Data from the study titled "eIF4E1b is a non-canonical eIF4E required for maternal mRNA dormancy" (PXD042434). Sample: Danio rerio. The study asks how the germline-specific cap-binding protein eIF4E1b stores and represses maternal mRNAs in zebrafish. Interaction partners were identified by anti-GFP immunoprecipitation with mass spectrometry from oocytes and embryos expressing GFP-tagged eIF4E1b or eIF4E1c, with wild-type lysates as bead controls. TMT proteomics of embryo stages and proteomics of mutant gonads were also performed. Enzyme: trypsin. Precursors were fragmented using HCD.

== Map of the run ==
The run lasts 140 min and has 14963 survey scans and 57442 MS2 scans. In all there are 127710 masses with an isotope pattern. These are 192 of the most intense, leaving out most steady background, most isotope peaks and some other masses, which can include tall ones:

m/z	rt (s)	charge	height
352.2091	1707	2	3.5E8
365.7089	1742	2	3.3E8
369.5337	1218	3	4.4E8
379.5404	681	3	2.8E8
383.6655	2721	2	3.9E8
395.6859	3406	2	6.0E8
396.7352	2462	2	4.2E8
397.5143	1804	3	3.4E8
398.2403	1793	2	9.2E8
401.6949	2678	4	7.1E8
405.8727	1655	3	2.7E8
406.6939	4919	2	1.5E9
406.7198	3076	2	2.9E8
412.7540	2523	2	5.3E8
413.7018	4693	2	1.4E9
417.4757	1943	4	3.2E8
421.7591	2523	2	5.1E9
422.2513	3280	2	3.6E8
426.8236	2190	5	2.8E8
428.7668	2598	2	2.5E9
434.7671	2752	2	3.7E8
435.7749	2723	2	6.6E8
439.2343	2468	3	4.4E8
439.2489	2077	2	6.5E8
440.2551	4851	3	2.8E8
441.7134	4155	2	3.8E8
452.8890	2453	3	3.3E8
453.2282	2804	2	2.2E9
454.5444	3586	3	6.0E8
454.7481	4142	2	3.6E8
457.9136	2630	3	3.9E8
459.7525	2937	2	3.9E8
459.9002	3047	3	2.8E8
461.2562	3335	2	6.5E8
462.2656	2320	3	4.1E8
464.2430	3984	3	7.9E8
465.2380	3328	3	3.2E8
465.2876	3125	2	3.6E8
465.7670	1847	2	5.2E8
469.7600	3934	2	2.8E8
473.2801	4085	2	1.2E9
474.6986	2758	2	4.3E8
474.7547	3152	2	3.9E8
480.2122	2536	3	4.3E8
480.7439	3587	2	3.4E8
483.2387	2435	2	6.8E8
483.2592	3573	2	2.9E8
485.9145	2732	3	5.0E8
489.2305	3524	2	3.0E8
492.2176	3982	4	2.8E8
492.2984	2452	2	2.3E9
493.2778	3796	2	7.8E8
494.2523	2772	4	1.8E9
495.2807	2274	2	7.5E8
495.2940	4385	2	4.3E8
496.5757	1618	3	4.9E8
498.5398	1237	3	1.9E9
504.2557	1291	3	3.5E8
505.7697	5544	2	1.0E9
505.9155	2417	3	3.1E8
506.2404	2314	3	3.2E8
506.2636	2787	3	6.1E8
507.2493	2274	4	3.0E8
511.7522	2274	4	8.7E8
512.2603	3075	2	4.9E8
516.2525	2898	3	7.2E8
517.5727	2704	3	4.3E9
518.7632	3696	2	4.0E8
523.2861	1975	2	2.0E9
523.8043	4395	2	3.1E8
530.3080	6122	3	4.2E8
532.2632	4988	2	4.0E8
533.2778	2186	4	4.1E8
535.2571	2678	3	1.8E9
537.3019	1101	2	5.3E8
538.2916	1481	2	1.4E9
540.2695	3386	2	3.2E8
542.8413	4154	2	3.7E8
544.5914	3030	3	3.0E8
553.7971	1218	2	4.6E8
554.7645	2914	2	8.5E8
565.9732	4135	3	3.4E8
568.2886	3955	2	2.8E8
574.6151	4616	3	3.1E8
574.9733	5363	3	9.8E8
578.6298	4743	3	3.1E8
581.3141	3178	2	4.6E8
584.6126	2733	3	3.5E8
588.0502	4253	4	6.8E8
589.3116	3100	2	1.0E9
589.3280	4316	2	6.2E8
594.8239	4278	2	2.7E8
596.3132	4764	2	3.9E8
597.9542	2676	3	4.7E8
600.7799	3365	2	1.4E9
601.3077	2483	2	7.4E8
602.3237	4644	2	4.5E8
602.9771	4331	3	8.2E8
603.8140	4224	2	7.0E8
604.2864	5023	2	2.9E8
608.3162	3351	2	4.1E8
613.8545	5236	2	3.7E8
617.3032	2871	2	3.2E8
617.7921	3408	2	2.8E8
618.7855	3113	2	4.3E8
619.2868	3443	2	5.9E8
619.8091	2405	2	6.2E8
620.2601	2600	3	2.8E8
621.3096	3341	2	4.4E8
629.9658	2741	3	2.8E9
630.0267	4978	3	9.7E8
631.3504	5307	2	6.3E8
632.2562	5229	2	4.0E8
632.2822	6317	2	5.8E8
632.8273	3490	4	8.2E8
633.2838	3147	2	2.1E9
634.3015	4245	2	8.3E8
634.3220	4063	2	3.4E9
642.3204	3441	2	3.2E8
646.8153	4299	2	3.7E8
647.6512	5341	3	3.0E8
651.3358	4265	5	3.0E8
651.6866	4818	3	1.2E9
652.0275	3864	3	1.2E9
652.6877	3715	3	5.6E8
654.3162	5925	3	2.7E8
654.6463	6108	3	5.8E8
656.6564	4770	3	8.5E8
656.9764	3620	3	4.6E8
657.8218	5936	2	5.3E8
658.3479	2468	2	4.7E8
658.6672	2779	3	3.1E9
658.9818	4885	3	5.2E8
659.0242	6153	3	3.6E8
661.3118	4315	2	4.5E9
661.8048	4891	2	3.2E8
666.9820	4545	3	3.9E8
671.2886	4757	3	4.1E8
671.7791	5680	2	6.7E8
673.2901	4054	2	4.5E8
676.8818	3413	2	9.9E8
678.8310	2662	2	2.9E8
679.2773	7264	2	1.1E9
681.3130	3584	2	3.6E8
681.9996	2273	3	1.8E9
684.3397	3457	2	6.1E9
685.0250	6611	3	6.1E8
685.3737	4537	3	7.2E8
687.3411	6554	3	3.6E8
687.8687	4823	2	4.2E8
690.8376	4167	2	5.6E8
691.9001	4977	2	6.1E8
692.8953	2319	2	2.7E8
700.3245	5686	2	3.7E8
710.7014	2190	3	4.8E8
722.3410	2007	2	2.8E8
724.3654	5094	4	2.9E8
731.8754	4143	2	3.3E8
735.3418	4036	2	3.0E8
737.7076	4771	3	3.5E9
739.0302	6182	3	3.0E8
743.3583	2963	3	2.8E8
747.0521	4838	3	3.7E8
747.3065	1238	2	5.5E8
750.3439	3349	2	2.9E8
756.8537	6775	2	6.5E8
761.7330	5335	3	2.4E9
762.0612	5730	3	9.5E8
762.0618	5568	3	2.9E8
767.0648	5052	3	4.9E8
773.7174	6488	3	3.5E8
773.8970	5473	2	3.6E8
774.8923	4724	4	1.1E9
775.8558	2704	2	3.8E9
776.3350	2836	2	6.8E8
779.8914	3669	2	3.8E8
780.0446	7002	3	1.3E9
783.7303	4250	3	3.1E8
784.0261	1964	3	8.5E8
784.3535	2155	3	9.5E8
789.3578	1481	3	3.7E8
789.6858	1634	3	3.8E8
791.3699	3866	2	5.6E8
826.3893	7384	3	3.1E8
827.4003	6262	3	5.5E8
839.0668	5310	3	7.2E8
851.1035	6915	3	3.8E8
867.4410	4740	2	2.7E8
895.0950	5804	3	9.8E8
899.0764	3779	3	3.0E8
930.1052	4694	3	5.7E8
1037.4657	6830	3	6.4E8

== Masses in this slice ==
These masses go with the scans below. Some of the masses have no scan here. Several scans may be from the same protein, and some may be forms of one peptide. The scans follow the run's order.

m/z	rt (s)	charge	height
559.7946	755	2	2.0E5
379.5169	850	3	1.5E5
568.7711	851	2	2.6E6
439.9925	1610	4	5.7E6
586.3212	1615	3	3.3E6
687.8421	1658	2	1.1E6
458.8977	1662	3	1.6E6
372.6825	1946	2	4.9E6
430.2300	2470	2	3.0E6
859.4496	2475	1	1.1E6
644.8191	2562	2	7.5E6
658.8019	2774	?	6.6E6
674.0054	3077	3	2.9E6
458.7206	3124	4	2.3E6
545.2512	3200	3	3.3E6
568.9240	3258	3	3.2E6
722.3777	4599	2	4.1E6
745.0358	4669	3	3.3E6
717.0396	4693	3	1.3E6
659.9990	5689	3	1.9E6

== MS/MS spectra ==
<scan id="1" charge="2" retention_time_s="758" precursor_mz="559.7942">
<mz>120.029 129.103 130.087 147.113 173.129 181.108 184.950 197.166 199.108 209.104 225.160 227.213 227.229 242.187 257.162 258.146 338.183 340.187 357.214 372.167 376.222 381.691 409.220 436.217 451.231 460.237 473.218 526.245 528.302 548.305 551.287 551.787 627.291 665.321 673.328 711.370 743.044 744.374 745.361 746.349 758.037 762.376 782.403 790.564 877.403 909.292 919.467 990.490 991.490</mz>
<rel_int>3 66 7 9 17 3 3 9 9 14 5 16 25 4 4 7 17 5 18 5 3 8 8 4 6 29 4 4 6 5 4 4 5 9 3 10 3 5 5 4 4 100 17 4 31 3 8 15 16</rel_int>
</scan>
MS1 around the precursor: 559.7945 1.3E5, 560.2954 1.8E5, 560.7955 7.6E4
Matched peaks: 436.217 -> y4, 665.321 -> y6, 762.376 -> y7, 381.691 -> y7^2, 877.403 -> y8, 990.490 -> y9, 242.187 -> b2, 357.214 -> b3, 225.160 -> b2-NH3, 340.187 -> b3-NH3, 551.287 -> p-NH3^2, 551.787 -> p-NH3^2 13C, 991.490 -> y9 13C
Best hit: KLDPTQSSSR
Confidence: high
From: Spectrin alpha chain, non-erythrocytic 1 isoform X3 (sptan1, A0AC58I8T5)

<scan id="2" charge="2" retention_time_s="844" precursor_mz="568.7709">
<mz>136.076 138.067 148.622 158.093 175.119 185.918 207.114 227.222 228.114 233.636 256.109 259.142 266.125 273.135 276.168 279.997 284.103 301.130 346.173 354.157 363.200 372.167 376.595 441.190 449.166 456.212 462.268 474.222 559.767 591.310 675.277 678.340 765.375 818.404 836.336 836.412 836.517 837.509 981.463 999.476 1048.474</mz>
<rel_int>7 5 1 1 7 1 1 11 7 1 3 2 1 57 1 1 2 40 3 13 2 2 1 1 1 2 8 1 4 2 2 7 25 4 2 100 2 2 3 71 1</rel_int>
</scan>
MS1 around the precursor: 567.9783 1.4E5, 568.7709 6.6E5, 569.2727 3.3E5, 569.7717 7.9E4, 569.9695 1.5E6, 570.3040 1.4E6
Matched peaks: 175.119 -> y1, 276.168 -> y2, 363.200 -> y3, 462.268 -> y4, 591.310 -> y5, 678.340 -> y6, 765.375 -> y7, 836.412 -> y8, 999.476 -> y9, 301.130 -> b2, 372.167 -> b3, 675.277 -> b6, 158.093 -> y1-NH3, 259.142 -> y2-NH3, 346.173 -> y3-NH3, 818.404 -> y8-H2O, 981.463 -> y9-H2O, 354.157 -> b3-H2O, 441.190 -> b4-H2O, 273.135 -> a2, 559.767 -> p-H2O^2, 136.076 -> Y immonium
Best hit: HYASSEVSTR
Confidence: high
From: Spectrin alpha chain, non-erythrocytic 1 isoform X3 (sptan1, A0AC58I8T5)

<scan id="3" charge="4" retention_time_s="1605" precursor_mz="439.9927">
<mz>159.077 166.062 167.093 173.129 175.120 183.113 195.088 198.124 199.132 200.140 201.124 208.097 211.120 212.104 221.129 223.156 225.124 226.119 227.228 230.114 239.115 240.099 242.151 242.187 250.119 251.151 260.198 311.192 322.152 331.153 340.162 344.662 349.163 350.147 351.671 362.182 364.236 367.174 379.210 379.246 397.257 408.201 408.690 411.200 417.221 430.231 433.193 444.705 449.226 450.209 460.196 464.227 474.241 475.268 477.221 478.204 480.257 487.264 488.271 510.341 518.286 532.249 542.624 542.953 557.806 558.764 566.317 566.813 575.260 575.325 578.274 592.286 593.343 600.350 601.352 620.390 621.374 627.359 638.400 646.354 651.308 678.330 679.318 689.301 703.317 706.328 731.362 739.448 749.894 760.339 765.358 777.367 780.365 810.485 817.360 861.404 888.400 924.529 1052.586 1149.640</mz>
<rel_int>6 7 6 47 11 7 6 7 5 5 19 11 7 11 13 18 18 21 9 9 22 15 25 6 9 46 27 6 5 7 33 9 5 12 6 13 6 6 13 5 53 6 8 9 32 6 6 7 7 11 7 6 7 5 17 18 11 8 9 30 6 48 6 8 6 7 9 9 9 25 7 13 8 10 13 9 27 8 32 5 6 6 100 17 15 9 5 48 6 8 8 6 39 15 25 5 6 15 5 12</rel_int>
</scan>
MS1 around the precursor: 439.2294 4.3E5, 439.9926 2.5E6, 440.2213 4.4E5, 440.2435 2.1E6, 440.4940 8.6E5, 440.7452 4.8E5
Matched peaks: 260.198 -> y2, 397.257 -> y3, 199.132 -> y3^2, 510.341 -> y4, 638.400 -> y5, 739.448 -> y6, 810.485 -> y7, 924.529 -> y8, 1052.586 -> y9, 1149.640 -> y10, 575.325 -> y10^2, 242.151 -> b2, 417.221 -> b7^2, 474.241 -> b8^2, 242.187 -> y2-H2O, 379.246 -> y3-H2O, 621.374 -> y5-NH3, 311.192 -> y5-NH3^2, 518.286 -> y9-NH3^2, 566.317 -> y10-H2O^2, 566.813 -> y10-NH3^2, 749.894 -> y13-NH3^2, 225.124 -> b2-NH3, 340.162 -> internal-PQN, 349.163 -> internal-QTH-H2O, 364.236 -> internal-IHL, 367.174 -> internal-QTH, 379.210 -> internal-QIH, 411.200 -> internal-PQNA, 464.227 -> internal-QTHP, 477.221 -> internal-HPQN, 480.257 -> internal-TQIH
Best hit: LQQTHPQNATQIHLK
Confidence: high
From: Spectrin alpha chain, non-erythrocytic 1 isoform X3 (sptan1, A0AC58I8T5)

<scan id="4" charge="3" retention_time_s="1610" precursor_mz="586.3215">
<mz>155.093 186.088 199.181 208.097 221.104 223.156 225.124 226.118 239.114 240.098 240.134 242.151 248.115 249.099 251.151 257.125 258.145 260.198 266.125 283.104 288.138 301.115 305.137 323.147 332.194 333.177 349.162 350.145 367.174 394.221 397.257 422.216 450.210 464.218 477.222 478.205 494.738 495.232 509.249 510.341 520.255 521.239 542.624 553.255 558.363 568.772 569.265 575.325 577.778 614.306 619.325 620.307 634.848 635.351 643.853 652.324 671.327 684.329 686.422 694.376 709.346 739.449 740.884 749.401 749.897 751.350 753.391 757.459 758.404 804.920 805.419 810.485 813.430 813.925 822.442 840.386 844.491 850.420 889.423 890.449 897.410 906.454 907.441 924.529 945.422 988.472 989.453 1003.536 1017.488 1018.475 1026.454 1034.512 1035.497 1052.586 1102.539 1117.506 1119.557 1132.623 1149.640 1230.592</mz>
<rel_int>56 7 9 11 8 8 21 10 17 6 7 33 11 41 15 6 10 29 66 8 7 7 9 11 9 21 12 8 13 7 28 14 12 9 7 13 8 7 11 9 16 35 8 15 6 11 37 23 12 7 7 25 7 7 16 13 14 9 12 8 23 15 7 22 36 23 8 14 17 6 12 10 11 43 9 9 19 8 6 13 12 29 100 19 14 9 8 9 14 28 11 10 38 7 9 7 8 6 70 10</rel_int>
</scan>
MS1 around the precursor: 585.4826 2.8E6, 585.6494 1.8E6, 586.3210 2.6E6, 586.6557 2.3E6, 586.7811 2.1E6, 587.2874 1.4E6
The same neutral mass as scan 3, in a different charge state and at about the same time. Recurring here: that scan's y3, y4, y6, y7, y8, y9, y10 and y10^2.
Matched peaks: 260.198 -> y2, 397.257 -> y3, 510.341 -> y4, 739.449 -> y6, 810.485 -> y7, 924.529 -> y8, 1052.586 -> y9, 1149.640 -> y10, 575.325 -> y10^2, 643.853 -> y11^2, 694.376 -> y12^2, 758.404 -> y13^2, 822.442 -> y14^2, 242.151 -> b2, 1119.557 -> b10, 1132.623 -> y10-NH3, 634.848 -> y11-H2O^2, 749.401 -> y13-H2O^2, 749.897 -> y13-NH3^2, 813.430 -> y14-H2O^2, 813.925 -> y14-NH3^2, 225.124 -> b2-NH3, 1102.539 -> b10-NH3, 1230.592 -> b11-NH3, 349.162 -> internal-QTH-H2O, 367.174 -> internal-QTH, 477.222 -> internal-HPQN, 495.232 -> internal-QQTH, 635.351 -> y11-H2O^2 13C
Best hit: LQQTHPQNATQIHLK
Confidence: high
From: Spectrin alpha chain, non-erythrocytic 1 isoform X3 (sptan1, A0AC58I8T5)

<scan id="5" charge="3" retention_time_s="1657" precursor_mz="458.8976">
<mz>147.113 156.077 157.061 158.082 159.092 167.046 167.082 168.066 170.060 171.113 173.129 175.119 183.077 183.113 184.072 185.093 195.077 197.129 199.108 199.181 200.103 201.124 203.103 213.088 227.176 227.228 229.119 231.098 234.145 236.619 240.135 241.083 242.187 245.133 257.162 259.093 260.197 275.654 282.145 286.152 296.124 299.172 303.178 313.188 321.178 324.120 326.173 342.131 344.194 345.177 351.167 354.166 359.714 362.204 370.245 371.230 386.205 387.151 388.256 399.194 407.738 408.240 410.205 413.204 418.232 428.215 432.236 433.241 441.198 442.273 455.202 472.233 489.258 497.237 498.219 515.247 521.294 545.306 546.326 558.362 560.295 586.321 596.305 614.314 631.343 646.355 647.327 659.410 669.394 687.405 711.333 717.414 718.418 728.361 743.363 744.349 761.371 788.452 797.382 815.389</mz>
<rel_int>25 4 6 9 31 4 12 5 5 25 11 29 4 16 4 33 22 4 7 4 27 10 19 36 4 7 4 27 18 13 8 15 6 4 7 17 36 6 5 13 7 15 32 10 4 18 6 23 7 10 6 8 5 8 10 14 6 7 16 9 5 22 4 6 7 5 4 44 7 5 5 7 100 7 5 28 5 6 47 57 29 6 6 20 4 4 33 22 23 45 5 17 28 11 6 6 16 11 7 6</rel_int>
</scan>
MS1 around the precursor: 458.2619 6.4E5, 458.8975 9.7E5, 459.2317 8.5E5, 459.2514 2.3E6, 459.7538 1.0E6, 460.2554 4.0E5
Matched peaks: 175.119 -> y1, 303.178 -> y2, 489.258 -> y3, 245.133 -> y3^2, 560.295 -> y4, 647.327 -> y5, 761.371 -> y6, 257.162 -> b2, 386.205 -> b3, 515.247 -> b4, 614.314 -> b5, 728.361 -> b6, 815.389 -> b7, 286.152 -> y2-NH3, 472.233 -> y3-NH3, 236.619 -> y3-NH3^2, 743.363 -> y6-H2O, 744.349 -> y6-NH3, 240.135 -> b2-NH3, 185.093 -> b3-NH3^2, 497.237 -> b4-H2O, 498.219 -> b4-NH3, 596.305 -> b5-H2O, 711.333 -> b6-NH3, 797.382 -> b7-H2O, 399.194 -> b7-H2O^2, 586.321 -> a5, 387.151 -> internal-QEE, 159.092 -> W immonium
Best hit: KQEEVNSAWQR
Confidence: high
From: Spectrin alpha chain, non-erythrocytic 1 isoform X3 (sptan1, A0AC58I8T5)

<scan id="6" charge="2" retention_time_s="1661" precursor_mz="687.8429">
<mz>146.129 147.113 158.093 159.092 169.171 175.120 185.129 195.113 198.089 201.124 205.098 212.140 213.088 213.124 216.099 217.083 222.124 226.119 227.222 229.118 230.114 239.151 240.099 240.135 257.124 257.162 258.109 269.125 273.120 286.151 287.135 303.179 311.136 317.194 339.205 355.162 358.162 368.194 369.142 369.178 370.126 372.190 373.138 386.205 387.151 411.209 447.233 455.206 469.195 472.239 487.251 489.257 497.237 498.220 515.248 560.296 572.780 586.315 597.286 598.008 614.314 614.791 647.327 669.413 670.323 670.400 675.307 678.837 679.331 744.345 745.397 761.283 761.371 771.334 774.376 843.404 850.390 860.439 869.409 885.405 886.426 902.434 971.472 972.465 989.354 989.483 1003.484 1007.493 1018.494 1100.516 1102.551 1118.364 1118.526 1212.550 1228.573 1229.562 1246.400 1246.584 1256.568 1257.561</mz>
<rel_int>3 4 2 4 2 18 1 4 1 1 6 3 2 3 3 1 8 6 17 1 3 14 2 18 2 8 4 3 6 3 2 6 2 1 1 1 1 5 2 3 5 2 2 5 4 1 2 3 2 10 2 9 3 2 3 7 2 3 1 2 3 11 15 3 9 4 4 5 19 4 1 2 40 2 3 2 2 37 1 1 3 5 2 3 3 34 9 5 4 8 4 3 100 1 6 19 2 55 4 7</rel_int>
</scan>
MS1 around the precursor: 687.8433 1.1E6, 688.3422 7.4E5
Same neutral mass as scan 5, at another charge and at about the same time. Shared peaks include scan 5's b4, b5, y1, y2, y3, y4, y5 and y6.
Matched peaks: 175.120 -> y1, 303.179 -> y2, 489.257 -> y3, 560.296 -> y4, 647.327 -> y5, 761.371 -> y6, 860.439 -> y7, 989.483 -> y8, 1118.526 -> y9, 1246.584 -> y10, 257.162 -> b2, 386.205 -> b3, 515.248 -> b4, 614.314 -> b5, 886.426 -> b8, 158.093 -> y1-NH3, 286.151 -> y2-NH3, 744.345 -> y6-NH3, 971.472 -> y8-H2O, 972.465 -> y8-NH3, 1100.516 -> y9-H2O, 1228.573 -> y10-H2O, 1229.562 -> y10-NH3, 614.791 -> y10-H2O^2, 239.151 -> b2-H2O, 240.135 -> b2-NH3, 368.194 -> b3-H2O, 369.178 -> b3-NH3, 497.237 -> b4-H2O, 498.220 -> b4-NH3, 597.286 -> b5-NH3, 869.409 -> b8-NH3, 487.251 -> a4, 678.837 -> p-H2O^2, 679.331 -> p-NH3^2, 201.124 -> internal-EV-CO, 229.118 -> internal-EV, 230.114 -> internal-QE-CO, 240.099 -> internal-QE-H2O, 258.109 -> internal-QE, 273.120 -> internal-NSA, 358.162 -> internal-EEV, 369.142 -> internal-QEE-H2O, 372.190 -> internal-VNSA, 387.151 -> internal-QEE, 159.092 -> W immonium
Best hit: KQEEVNSAWQR
Confidence: high
From: Spectrin alpha chain, non-erythrocytic 1 isoform X3 (sptan1, A0AC58I8T5)

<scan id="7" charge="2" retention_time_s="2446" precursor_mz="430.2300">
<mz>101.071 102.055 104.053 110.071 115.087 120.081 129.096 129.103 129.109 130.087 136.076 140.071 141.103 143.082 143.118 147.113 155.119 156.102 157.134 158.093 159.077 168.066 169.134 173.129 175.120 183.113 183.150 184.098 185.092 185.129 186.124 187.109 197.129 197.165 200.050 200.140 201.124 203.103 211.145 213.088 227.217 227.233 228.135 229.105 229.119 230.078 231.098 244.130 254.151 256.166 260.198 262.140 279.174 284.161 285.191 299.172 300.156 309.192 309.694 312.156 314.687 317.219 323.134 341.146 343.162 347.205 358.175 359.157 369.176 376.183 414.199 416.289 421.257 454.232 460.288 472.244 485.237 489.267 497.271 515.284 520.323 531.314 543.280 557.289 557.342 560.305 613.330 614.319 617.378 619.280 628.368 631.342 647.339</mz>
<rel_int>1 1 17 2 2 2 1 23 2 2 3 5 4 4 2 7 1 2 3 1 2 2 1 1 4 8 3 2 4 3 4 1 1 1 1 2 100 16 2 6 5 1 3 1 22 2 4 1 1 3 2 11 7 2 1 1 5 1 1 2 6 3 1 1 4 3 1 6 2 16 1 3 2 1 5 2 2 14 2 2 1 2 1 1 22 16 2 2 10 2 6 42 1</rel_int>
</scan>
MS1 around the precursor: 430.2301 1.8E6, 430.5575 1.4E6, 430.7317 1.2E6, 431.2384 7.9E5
Matched peaks: 147.113 -> y1, 262.140 -> y2, 376.183 -> y3, 489.267 -> y4, 560.305 -> y5, 631.342 -> y6, 229.119 -> b2, 300.156 -> b3, 129.103 -> y1-H2O, 130.087 -> y1-NH3, 244.130 -> y2-H2O, 358.175 -> y3-H2O, 359.157 -> y3-NH3, 472.244 -> y4-NH3, 543.280 -> y5-NH3, 613.330 -> y6-H2O, 614.319 -> y6-NH3, 201.124 -> a2, 115.087 -> internal-AA-CO, 143.082 -> internal-AA, 157.134 -> internal-LA-CO, 185.129 -> internal-LA, 200.140 -> internal-LN-CO, 228.135 -> internal-LN, 230.078 -> internal-ND, 256.166 -> internal-LAA, 299.172 -> internal-ALN, 343.162 -> internal-LND, 414.199 -> internal-ALND
Best hit: DLAALNDK
Confidence: high
From: Spectrin alpha chain, non-erythrocytic 1 isoform X3 (sptan1, A0AC58I8T5)

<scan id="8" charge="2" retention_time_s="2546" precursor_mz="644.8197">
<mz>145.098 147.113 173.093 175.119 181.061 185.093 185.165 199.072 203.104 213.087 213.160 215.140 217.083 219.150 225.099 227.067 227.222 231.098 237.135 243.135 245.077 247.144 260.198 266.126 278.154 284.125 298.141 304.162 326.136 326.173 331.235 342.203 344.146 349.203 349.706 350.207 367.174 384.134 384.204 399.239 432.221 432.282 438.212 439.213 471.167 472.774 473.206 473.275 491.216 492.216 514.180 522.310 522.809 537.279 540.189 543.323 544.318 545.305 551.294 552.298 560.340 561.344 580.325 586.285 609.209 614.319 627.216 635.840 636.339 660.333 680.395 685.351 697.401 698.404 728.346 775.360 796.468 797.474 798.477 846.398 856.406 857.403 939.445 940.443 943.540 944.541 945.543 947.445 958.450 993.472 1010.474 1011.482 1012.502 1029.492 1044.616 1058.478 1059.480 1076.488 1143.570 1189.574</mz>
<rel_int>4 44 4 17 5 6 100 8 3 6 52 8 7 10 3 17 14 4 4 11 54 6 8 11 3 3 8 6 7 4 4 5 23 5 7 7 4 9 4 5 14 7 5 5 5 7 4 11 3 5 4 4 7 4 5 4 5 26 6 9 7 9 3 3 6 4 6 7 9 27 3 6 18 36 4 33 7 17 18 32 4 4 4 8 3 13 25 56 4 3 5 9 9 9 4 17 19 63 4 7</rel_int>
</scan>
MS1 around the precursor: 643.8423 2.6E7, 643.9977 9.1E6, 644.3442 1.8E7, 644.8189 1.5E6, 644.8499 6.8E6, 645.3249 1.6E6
Matched peaks: 175.119 -> y1, 304.162 -> y2, 432.221 -> y3, 545.305 -> y4, 660.333 -> y5, 775.360 -> y6, 846.398 -> y7, 947.445 -> y8, 1076.488 -> y9, 1189.574 -> y10, 213.160 -> b2, 342.203 -> b3, 1058.478 -> y9-H2O, 586.285 -> y10-H2O^2, 185.165 -> a2, 145.098 -> internal-TA-CO, 173.093 -> internal-TA, 203.104 -> internal-ET-CO, 213.087 -> internal-ET-H2O, 215.140 -> internal-LE-CO, 231.098 -> internal-ET, 243.135 -> internal-LE, 1059.480 -> y9-H2O 13C
Best hit: VLETADDIQER
Confidence: fairly high
From: Spectrin alpha chain, non-erythrocytic 1 isoform X3 (sptan1, A0AC58I8T5)
Probable co-eluting peptide: EDVFVHQTAIK [z=2] - 147.113 -> y1, 245.077 -> b2, 260.198 -> y2, 331.235 -> y3, 344.146 -> b3, 432.282 -> y4, 491.216 -> b4, 560.340 -> y5, 697.401 -> y6, 796.468 -> y7, 943.540 -> y8

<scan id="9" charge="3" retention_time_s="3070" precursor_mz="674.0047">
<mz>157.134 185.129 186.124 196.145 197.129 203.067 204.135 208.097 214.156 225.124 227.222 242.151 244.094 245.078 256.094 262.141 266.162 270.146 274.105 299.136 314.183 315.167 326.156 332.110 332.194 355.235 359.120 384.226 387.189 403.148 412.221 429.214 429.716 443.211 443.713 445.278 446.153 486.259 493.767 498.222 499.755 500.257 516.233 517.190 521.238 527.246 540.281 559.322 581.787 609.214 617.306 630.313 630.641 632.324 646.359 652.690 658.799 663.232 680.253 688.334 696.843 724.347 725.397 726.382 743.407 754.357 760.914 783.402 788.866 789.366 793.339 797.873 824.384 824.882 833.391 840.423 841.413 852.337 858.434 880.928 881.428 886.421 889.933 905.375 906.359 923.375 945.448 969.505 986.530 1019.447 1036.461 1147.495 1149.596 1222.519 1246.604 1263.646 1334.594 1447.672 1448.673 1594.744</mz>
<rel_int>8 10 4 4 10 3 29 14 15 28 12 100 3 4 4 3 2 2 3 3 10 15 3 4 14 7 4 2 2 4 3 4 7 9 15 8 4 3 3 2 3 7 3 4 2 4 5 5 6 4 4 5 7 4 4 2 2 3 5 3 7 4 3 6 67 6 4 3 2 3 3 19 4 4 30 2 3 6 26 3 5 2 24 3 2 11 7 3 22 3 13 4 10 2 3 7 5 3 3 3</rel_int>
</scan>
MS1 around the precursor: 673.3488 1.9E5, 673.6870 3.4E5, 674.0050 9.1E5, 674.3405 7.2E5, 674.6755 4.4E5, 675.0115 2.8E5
Matched peaks: 204.135 -> y2, 332.194 -> y3, 445.278 -> y4, 559.322 -> y5, 646.359 -> y6, 743.407 -> y7, 858.434 -> y8, 429.716 -> y8^2, 986.530 -> y9, 493.767 -> y9^2, 1149.596 -> y10, 1263.646 -> y11, 632.324 -> y11^2, 696.843 -> y12^2, 754.357 -> y13^2, 1594.744 -> y14, 797.873 -> y14^2, 833.391 -> y15^2, 889.933 -> y16^2, 242.151 -> b2, 355.235 -> b3, 581.787 -> b10^2, 186.124 -> y2-H2O, 314.183 -> y3-H2O, 315.167 -> y3-NH3, 725.397 -> y7-H2O, 726.382 -> y7-NH3, 840.423 -> y8-H2O, 841.413 -> y8-NH3, 969.505 -> y9-NH3, 1246.604 -> y11-NH3, 688.334 -> y12-NH3^2, 788.866 -> y14-H2O^2, 789.366 -> y14-NH3^2, 824.384 -> y15-H2O^2, 824.882 -> y15-NH3^2, 880.928 -> y16-H2O^2, 881.428 -> y16-NH3^2, 945.448 -> y17-NH3^2, 225.124 -> b2-NH3, 214.156 -> a2, 157.134 -> internal-IA-CO, 185.129 -> internal-IA, 203.067 -> internal-SD, 244.094 -> internal-EN, 245.078 -> internal-DE, 256.094 -> internal-ASD-H2O, 274.105 -> internal-ASD, 299.136 -> internal-PSN, 332.110 -> internal-SDE, 359.120 -> internal-DEN, 387.189 -> internal-IASD, 403.148 -> internal-ASDE, 412.221 -> internal-PSNL, 446.153 -> internal-SDEN, 521.238 -> internal-NYKD, 540.281 -> internal-PSNLQ
Best hit: LQIASDENYKDPSNLQGK
Confidence: high
From: Spectrin alpha chain, non-erythrocytic 1 isoform X3 (sptan1, A0AC58I8T5)

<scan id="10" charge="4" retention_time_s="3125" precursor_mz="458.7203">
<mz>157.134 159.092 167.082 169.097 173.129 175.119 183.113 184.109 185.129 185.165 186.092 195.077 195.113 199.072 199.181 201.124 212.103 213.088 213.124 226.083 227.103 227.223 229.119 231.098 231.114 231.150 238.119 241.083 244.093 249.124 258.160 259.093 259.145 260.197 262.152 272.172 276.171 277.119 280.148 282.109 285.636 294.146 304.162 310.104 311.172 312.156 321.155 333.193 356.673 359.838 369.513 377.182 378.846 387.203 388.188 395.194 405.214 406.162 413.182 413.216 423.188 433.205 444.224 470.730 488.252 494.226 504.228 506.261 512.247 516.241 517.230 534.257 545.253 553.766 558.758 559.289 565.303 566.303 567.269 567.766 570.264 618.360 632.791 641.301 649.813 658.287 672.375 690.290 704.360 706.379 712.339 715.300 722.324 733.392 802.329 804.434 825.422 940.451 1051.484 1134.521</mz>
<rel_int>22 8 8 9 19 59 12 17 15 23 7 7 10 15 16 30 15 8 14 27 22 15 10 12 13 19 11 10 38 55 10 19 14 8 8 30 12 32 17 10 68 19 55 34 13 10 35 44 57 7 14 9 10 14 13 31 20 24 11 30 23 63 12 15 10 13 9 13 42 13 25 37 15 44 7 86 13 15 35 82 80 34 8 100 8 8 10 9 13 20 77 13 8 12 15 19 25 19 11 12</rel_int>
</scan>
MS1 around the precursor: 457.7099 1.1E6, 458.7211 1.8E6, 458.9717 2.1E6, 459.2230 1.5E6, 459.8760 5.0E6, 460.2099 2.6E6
Matched peaks: 175.119 -> y1, 304.162 -> y2, 433.205 -> y3, 570.264 -> y4, 285.636 -> y4^2, 641.301 -> y5, 321.155 -> y5^2, 712.339 -> y6, 356.673 -> y6^2, 238.119 -> y6^3, 825.422 -> y7, 413.216 -> y7^2, 940.451 -> y8, 470.730 -> y8^2, 512.247 -> y9^2, 649.813 -> y11^2, 276.171 -> b2, 405.214 -> b3, 534.257 -> b4, 504.228 -> b8^2, 1134.521 -> y10-NH3, 567.269 -> y10-H2O^2, 567.766 -> y10-NH3^2, 258.160 -> b2-H2O, 259.145 -> b2-NH3, 387.203 -> b3-H2O, 388.188 -> b3-NH3, 516.241 -> b4-H2O, 517.230 -> b4-NH3, 506.261 -> a4, 157.134 -> internal-LA-CO, 184.109 -> internal-QT[Dehydrated]-CO, 185.129 -> internal-LA, 199.072 -> internal-T[Dehydrated]D, 201.124 -> internal-DL-CO, 212.103 -> internal-QT[Dehydrated], 229.119 -> internal-DL, 231.098 -> internal-EE-CO, 241.083 -> internal-EE-H2O, 249.124 -> internal-FE-CO, 259.093 -> internal-EE, 277.119 -> internal-FE, 294.146 -> internal-T[Dehydrated]DL-H2O, 312.156 -> internal-T[Dehydrated]DL, 406.162 -> internal-FEE
Best hit: KFEEFQT[Dehydrated]DLAAHEER
Confidence: fairly high
From: Spectrin alpha chain, non-erythrocytic 1 isoform X3 (sptan1, A0AC58I8T5)

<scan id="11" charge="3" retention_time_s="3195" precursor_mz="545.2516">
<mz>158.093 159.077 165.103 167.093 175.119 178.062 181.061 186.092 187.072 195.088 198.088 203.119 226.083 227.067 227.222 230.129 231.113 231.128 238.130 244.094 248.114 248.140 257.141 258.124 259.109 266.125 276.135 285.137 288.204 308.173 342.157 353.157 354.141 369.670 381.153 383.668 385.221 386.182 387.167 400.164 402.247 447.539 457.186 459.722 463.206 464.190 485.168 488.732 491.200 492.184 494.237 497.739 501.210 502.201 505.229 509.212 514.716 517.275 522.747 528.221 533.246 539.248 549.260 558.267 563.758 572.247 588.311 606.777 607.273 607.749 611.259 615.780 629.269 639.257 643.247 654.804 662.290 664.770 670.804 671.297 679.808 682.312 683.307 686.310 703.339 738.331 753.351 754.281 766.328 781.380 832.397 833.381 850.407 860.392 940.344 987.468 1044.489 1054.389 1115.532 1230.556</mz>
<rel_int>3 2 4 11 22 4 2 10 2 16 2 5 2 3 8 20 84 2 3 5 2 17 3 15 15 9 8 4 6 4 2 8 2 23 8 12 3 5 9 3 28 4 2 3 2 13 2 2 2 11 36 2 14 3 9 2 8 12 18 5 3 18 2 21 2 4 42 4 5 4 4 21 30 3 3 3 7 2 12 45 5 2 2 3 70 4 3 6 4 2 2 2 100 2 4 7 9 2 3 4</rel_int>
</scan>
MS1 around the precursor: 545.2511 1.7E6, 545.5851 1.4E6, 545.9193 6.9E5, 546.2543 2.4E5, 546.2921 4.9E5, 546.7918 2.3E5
Matched peaks: 175.119 -> y1, 288.204 -> y2, 402.247 -> y3, 517.275 -> y4, 588.311 -> y5, 703.339 -> y6, 850.407 -> y7, 987.468 -> y8, 494.237 -> y8^2, 1044.489 -> y9, 522.747 -> y9^2, 1115.532 -> y10, 558.267 -> y10^2, 1230.556 -> y11, 615.780 -> y11^2, 679.808 -> y12^2, 753.351 -> y13^2, 276.135 -> b2, 158.093 -> y1-NH3, 385.221 -> y3-NH3, 686.310 -> y6-NH3, 832.397 -> y7-H2O, 833.381 -> y7-NH3, 549.260 -> y10-H2O^2, 606.777 -> y11-H2O^2, 607.273 -> y11-NH3^2, 670.804 -> y12-H2O^2, 671.297 -> y12-NH3^2, 258.124 -> b2-H2O, 259.109 -> b2-NH3, 386.182 -> b3-H2O, 387.167 -> b3-NH3, 501.210 -> b4-H2O, 572.247 -> b5-H2O, 629.269 -> b6-H2O, 766.328 -> b7-H2O, 383.668 -> b7-H2O^2, 514.716 -> b9-H2O^2, 607.749 -> b11-H2O^2, 664.770 -> b12-H2O^2, 248.140 -> a2, 539.248 -> p-H2O^3, 159.077 -> internal-DA-CO, 167.093 -> internal-GH-CO, 187.072 -> internal-DA, 195.088 -> internal-GH, 244.094 -> internal-QD, 257.141 -> internal-HF-CO, 266.125 -> internal-AGH, 285.137 -> internal-HF, 342.157 -> internal-GHF, 381.153 -> internal-DAGH, 400.164 -> internal-HFD, 457.186 -> internal-GHFD
Best hit: QFQDAGHFDADNIR
Confidence: high
From: Spectrin alpha chain, non-erythrocytic 1 isoform X3 (sptan1, A0AC58I8T5)

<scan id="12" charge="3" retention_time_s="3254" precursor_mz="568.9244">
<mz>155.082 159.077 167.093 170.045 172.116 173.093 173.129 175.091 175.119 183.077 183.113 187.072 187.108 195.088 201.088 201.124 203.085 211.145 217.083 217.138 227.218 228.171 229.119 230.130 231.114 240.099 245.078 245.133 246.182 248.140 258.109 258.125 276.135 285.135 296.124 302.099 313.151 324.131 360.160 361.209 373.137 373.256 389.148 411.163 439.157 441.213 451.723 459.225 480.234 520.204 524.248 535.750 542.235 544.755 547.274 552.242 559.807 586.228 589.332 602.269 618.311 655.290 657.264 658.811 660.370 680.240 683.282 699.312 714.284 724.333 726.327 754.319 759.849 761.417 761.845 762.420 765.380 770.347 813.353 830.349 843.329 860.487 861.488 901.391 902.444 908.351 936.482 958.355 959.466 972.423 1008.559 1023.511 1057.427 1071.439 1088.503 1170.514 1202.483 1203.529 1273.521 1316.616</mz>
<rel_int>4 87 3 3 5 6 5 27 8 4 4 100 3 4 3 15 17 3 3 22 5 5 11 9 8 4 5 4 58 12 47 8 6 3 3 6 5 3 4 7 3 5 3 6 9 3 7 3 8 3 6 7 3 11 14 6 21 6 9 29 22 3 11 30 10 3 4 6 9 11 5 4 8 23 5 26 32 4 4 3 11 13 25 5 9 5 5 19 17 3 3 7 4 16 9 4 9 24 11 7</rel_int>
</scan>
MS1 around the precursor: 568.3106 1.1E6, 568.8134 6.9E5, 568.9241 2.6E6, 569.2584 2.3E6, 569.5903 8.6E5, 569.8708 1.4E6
Matched peaks: 246.182 -> y2, 361.209 -> y3, 547.274 -> y5, 618.311 -> y6, 765.380 -> y7, 902.444 -> y8, 451.723 -> y8^2, 959.466 -> y9, 480.234 -> y9^2, 1088.503 -> y10, 544.755 -> y10^2, 1203.529 -> y11, 602.269 -> y11^2, 1316.616 -> y12, 658.811 -> y12^2, 724.333 -> y13^2, 759.849 -> y14^2, 187.072 -> b2, 258.109 -> b3, 389.148 -> b4, 228.171 -> y2-H2O, 535.750 -> y10-H2O^2, 240.099 -> b3-H2O, 159.077 -> a2, 167.093 -> internal-GH-CO, 173.093 -> internal-EA-CO, 175.091 -> internal-AM-CO, 183.077 -> internal-EA-H2O, 195.088 -> internal-GH, 201.088 -> internal-EA, 201.124 -> internal-ID-CO, 203.085 -> internal-AM, 217.083 -> internal-DE-CO, 217.138 -> internal-MI-CO, 229.119 -> internal-ID, 245.078 -> internal-DE, 245.133 -> internal-MI, 276.135 -> internal-FAG, 285.135 -> internal-HF, 302.099 -> internal-DEG, 324.131 -> internal-EGH, 360.160 -> internal-MID, 373.137 -> internal-AGED, 439.157 -> internal-DEGH
Best hit: GEAMIDEGHFAGEDVK
Confidence: high
From: Spectrin alpha chain, non-erythrocytic 1 isoform X3 (sptan1, A0AC58I8T5)

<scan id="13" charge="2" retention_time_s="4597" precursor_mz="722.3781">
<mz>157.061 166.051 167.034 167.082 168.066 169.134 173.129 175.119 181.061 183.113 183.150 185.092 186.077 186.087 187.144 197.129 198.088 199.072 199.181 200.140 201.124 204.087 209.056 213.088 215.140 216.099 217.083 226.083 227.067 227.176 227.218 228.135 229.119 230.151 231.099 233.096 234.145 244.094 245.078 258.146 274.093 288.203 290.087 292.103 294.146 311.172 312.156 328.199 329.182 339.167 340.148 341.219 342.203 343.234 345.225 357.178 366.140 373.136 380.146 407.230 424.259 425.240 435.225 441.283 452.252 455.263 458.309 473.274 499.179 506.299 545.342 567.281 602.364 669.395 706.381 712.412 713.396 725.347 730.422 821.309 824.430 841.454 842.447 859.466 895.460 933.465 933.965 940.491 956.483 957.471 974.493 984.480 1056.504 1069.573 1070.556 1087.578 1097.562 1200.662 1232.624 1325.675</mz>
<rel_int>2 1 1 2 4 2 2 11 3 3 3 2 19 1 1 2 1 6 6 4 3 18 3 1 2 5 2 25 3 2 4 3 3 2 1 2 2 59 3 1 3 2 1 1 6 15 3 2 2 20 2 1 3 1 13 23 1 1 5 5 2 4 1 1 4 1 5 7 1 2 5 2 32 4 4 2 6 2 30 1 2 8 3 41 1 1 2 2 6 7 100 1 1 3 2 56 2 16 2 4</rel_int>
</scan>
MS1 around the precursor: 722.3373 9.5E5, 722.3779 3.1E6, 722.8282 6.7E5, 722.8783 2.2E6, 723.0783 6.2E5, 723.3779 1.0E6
Matched peaks: 175.119 -> y1, 288.203 -> y2, 345.225 -> y3, 458.309 -> y4, 545.342 -> y5, 602.364 -> y6, 730.422 -> y7, 859.466 -> y8, 974.493 -> y9, 1087.578 -> y10, 1200.662 -> y11, 244.094 -> b2, 357.178 -> b3, 328.199 -> y3-NH3, 441.283 -> y4-NH3, 712.412 -> y7-H2O, 713.396 -> y7-NH3, 841.454 -> y8-H2O, 842.447 -> y8-NH3, 956.483 -> y9-H2O, 957.471 -> y9-NH3, 1069.573 -> y10-H2O, 1070.556 -> y10-NH3, 226.083 -> b2-H2O, 227.067 -> b2-NH3, 339.167 -> b3-H2O, 340.148 -> b3-NH3, 452.252 -> b4-H2O, 567.281 -> b5-H2O, 216.099 -> a2, 329.182 -> a3, 173.129 -> internal-SI-CO, 183.113 -> internal-SI-H2O, 186.087 -> internal-QG, 199.181 -> internal-LL-CO, 200.140 -> internal-NL-CO, 201.124 -> internal-SI, 217.083 -> internal-DE-CO, 227.176 -> internal-LL, 228.135 -> internal-NL, 229.119 -> internal-LD, 245.078 -> internal-DE, 258.146 -> internal-GSI, 341.219 -> internal-NLL, 342.203 -> internal-LLD, 373.136 -> internal-DEQ
Best hit: ENLLDEQGSIGLR
Confidence: high
From: Spectrin alpha chain, non-erythrocytic 1 isoform X3 (sptan1, A0AC58I8T5)

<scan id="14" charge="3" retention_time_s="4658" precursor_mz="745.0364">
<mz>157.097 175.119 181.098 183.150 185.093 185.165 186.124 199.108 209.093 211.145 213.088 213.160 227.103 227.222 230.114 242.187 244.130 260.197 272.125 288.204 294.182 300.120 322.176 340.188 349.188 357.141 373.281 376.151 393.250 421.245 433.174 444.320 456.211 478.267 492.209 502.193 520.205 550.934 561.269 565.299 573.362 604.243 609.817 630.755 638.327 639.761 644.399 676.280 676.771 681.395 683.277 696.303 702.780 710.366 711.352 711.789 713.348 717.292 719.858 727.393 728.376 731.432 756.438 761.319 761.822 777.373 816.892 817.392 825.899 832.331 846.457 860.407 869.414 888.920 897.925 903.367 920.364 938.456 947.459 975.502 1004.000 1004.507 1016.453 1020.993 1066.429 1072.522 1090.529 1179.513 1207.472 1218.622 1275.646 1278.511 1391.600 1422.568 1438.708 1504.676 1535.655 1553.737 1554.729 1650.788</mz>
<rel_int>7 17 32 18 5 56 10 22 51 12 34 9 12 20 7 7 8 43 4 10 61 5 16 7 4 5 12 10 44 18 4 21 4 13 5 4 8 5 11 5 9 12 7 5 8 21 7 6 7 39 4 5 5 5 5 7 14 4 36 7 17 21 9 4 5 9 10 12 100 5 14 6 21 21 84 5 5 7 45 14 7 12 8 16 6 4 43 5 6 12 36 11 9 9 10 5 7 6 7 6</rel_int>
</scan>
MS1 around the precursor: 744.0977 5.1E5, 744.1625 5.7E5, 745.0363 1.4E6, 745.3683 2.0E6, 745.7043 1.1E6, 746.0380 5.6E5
Matched peaks: 260.197 -> y2, 373.281 -> y3, 444.320 -> y4, 573.362 -> y5, 644.399 -> y6, 731.432 -> y7, 846.457 -> y8, 975.502 -> y9, 1090.529 -> y10, 1218.622 -> y11, 609.817 -> y11^2, 1275.646 -> y12, 638.327 -> y12^2, 1438.708 -> y13, 719.858 -> y13^2, 1553.737 -> y14, 777.373 -> y14^2, 1650.788 -> y15, 825.899 -> y15^2, 869.414 -> y16^2, 897.925 -> y17^2, 947.459 -> y18^2, 1004.000 -> y19^2, 227.103 -> b2, 340.188 -> b3, 242.187 -> y2-H2O, 1072.522 -> y10-H2O, 711.352 -> y13-NH3^2, 816.892 -> y15-H2O^2, 817.392 -> y15-NH3^2, 860.407 -> y16-H2O^2, 888.920 -> y17-H2O^2, 938.456 -> y18-H2O^2, 209.093 -> b2-H2O, 322.176 -> b3-H2O, 421.245 -> b4-H2O, 478.267 -> b5-H2O, 565.299 -> b6-H2O, 199.108 -> a2, 157.097 -> internal-VG, 183.150 -> internal-PI-CO, 185.093 -> internal-SP, 185.165 -> internal-IV-CO, 186.124 -> internal-GK, 211.145 -> internal-PI, 213.088 -> internal-PD, 213.160 -> internal-IV, 244.130 -> internal-KD, 272.125 -> internal-AEA, 300.120 -> internal-SPD, 349.188 -> internal-YGK, 357.141 -> internal-GSPD, 376.151 -> internal-PDY, 433.174 -> internal-PDYG, 561.269 -> internal-PDYGK, 1004.507 -> y19^2 13C, 1554.729 -> y14 13C
Best hit: EPIVGSPDYGKDEDSAEALLK
Confidence: high
From: Spectrin alpha chain, non-erythrocytic 1 isoform X3 (sptan1, A0AC58I8T5)

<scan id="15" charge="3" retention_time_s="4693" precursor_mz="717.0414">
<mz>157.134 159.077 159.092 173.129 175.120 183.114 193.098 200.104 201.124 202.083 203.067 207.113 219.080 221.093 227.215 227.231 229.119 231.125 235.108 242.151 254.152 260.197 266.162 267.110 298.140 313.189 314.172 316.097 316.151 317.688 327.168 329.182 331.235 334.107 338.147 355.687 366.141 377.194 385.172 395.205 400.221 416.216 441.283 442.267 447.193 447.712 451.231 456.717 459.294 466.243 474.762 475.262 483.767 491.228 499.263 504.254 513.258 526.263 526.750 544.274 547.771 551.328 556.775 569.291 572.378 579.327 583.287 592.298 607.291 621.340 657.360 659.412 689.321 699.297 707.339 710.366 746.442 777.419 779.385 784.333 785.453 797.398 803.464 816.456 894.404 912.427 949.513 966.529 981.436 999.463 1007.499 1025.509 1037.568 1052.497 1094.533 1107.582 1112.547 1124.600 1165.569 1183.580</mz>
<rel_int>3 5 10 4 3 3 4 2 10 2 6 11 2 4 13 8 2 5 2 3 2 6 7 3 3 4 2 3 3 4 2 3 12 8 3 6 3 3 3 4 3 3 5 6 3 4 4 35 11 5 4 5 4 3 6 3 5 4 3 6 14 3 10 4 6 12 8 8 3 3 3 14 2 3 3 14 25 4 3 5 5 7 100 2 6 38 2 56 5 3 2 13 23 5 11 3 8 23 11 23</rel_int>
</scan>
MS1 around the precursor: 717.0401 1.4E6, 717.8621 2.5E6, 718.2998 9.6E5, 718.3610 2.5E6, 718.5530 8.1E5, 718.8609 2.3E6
Matched peaks: 260.197 -> y2, 331.235 -> y3, 459.294 -> y4, 572.378 -> y5, 659.412 -> y6, 746.442 -> y7, 803.464 -> y8, 966.529 -> y9, 483.767 -> y9^2, 1037.568 -> y10, 1124.600 -> y11, 266.162 -> b2, 395.205 -> b3, 466.243 -> b4, 579.327 -> b5, 710.366 -> b6, 355.687 -> b6^2, 797.398 -> b7, 912.427 -> b8, 456.717 -> b8^2, 1025.509 -> b9, 513.258 -> b9^2, 1112.547 -> b10, 556.775 -> b10^2, 1183.580 -> b11, 592.298 -> b11^2, 441.283 -> y4-H2O, 442.267 -> y4-NH3, 785.453 -> y8-H2O, 474.762 -> y9-H2O^2, 377.194 -> b3-H2O, 779.385 -> b7-H2O, 447.712 -> b8-H2O^2, 1007.499 -> b9-H2O, 504.254 -> b9-H2O^2, 1094.533 -> b10-H2O, 547.771 -> b10-H2O^2, 1165.569 -> b11-H2O, 583.287 -> b11-H2O^2, 551.328 -> a5, 159.077 -> internal-SA, 173.129 -> internal-LS-CO, 183.114 -> internal-LS-H2O, 193.098 -> internal-YG-CO, 200.104 -> internal-QA, 201.124 -> internal-LS, 203.067 -> internal-SD, 207.113 -> internal-AY-CO, 219.080 -> internal-MS, 221.093 -> internal-YG, 229.119 -> internal-DL, 235.108 -> internal-AY, 242.151 -> internal-IQ, 267.110 -> internal-HE, 298.140 -> internal-SDL-H2O, 313.189 -> internal-IQA, 314.172 -> internal-EAL, 316.097 -> internal-MSD-H2O, 316.151 -> internal-SDL, 329.182 -> internal-SIQ, 334.107 -> internal-MSD, 338.147 -> internal-HEA, 400.221 -> internal-SIQA, 416.216 -> internal-SSIQ, 447.193 -> internal-LMSD, 451.231 -> internal-HEAL
Best hit: KHEALMSDLSAYGSSIQALK
Confidence: high
From: Spectrin alpha chain, non-erythrocytic 1 isoform X3 (sptan1, A0AC58I8T5)

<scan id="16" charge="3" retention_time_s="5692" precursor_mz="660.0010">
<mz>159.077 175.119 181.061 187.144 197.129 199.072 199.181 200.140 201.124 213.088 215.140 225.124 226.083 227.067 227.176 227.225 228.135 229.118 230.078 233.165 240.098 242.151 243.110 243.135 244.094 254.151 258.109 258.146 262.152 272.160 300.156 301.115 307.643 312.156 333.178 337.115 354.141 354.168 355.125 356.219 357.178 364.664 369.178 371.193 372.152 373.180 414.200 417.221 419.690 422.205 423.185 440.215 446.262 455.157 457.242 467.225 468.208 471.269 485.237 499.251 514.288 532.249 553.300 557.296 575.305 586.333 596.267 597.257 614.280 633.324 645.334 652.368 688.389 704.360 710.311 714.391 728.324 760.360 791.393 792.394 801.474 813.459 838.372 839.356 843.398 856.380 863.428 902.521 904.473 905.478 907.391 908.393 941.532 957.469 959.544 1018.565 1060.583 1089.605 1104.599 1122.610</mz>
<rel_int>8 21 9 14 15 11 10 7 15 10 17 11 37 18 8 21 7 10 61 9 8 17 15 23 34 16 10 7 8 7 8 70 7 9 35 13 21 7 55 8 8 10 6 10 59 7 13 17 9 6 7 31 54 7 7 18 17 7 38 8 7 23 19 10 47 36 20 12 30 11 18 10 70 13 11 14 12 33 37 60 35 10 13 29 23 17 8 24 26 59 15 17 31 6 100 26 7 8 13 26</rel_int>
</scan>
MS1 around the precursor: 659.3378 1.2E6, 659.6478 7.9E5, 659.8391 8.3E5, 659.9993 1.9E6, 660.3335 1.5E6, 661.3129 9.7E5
Matched peaks: 333.178 -> y3, 446.262 -> y4, 575.305 -> y5, 688.389 -> y6, 801.474 -> y7, 902.521 -> y8, 959.544 -> y9, 1122.610 -> y10, 244.094 -> b2, 372.152 -> b3, 485.237 -> b4, 614.280 -> b5, 728.324 -> b6, 856.380 -> b7, 258.146 -> y2-H2O, 557.296 -> y5-H2O, 941.532 -> y9-H2O, 471.269 -> y9-H2O^2, 1104.599 -> y10-H2O, 553.300 -> y10-NH3^2, 226.083 -> b2-H2O, 227.067 -> b2-NH3, 354.141 -> b3-H2O, 355.125 -> b3-NH3, 467.225 -> b4-H2O, 468.208 -> b4-NH3, 596.267 -> b5-H2O, 597.257 -> b5-NH3, 710.311 -> b6-H2O, 838.372 -> b7-H2O, 839.356 -> b7-NH3, 457.242 -> a4, 159.077 -> internal-GT, 187.144 -> internal-TL-CO, 197.129 -> internal-TL-H2O, 199.181 -> internal-LL-CO, 215.140 -> internal-TL, 225.124 -> internal-IE-H2O, 227.176 -> internal-LL, 243.110 -> internal-NQ, 243.135 -> internal-IE, 254.151 -> internal-GTL-H2O, 272.160 -> internal-GTL, 300.156 -> internal-ELG, 356.219 -> internal-LLE, 357.178 -> internal-DQI, 371.193 -> internal-QIE
Best hit: QDQIENQYGTLLELGEK
Confidence: high
From: Spectrin alpha chain, non-erythrocytic 1 isoform X3 (sptan1, A0AC58I8T5)
Probable co-eluting peptide: LQQELEDTLM[Oxidation]DLDNQR [z=3] - 175.119 -> y1, 242.151 -> b2, 417.221 -> y3, 499.251 -> b4, 532.249 -> y4, 645.334 -> y5, 760.360 -> y6, 907.391 -> y7

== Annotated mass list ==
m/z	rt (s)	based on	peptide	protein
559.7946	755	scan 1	KLDPTQSSSR	sptan1
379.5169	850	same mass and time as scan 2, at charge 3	HYASSEVSTR	sptan1
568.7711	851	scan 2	HYASSEVSTR	sptan1
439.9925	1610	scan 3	LQQTHPQNATQIHLK	sptan1
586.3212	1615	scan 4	LQQTHPQNATQIHLK	sptan1
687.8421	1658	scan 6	KQEEVNSAWQR	sptan1
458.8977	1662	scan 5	KQEEVNSAWQR	sptan1
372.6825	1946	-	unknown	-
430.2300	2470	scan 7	DLAALNDK	sptan1
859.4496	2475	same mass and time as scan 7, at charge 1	DLAALNDK	sptan1
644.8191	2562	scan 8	VLETADDIQER	sptan1
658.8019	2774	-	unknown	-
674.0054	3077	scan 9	LQIASDENYKDPSNLQGK	sptan1
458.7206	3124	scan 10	KFEEFQT[Dehydrated]DLAAHEER	sptan1
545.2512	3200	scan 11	QFQDAGHFDADNIR	sptan1
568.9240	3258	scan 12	GEAMIDEGHFAGEDVK	sptan1
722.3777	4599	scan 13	ENLLDEQGSIGLR	sptan1
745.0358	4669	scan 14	EPIVGSPDYGKDEDSAEALLK	sptan1
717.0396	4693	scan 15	KHEALMSDLSAYGSSIQALK	sptan1
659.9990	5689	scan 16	QDQIENQYGTLLELGEK	sptan1

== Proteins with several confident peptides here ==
- Scans 1, 2, 3, 4, 5, 6, 7, 8, 9, 10, 11, 12, 13, 14, 15 and 16: 14 peptides of Spectrin alpha chain, non-erythrocytic 1 isoform X3 (sptan1, A0AC58I8T5). These scans cover residues 8-18, 64-81, 190-204, 229-239, 303-310, 321-335, 643-652, 743-756, 847-862, 910-950 and 1023-1062 of its 2481 residues.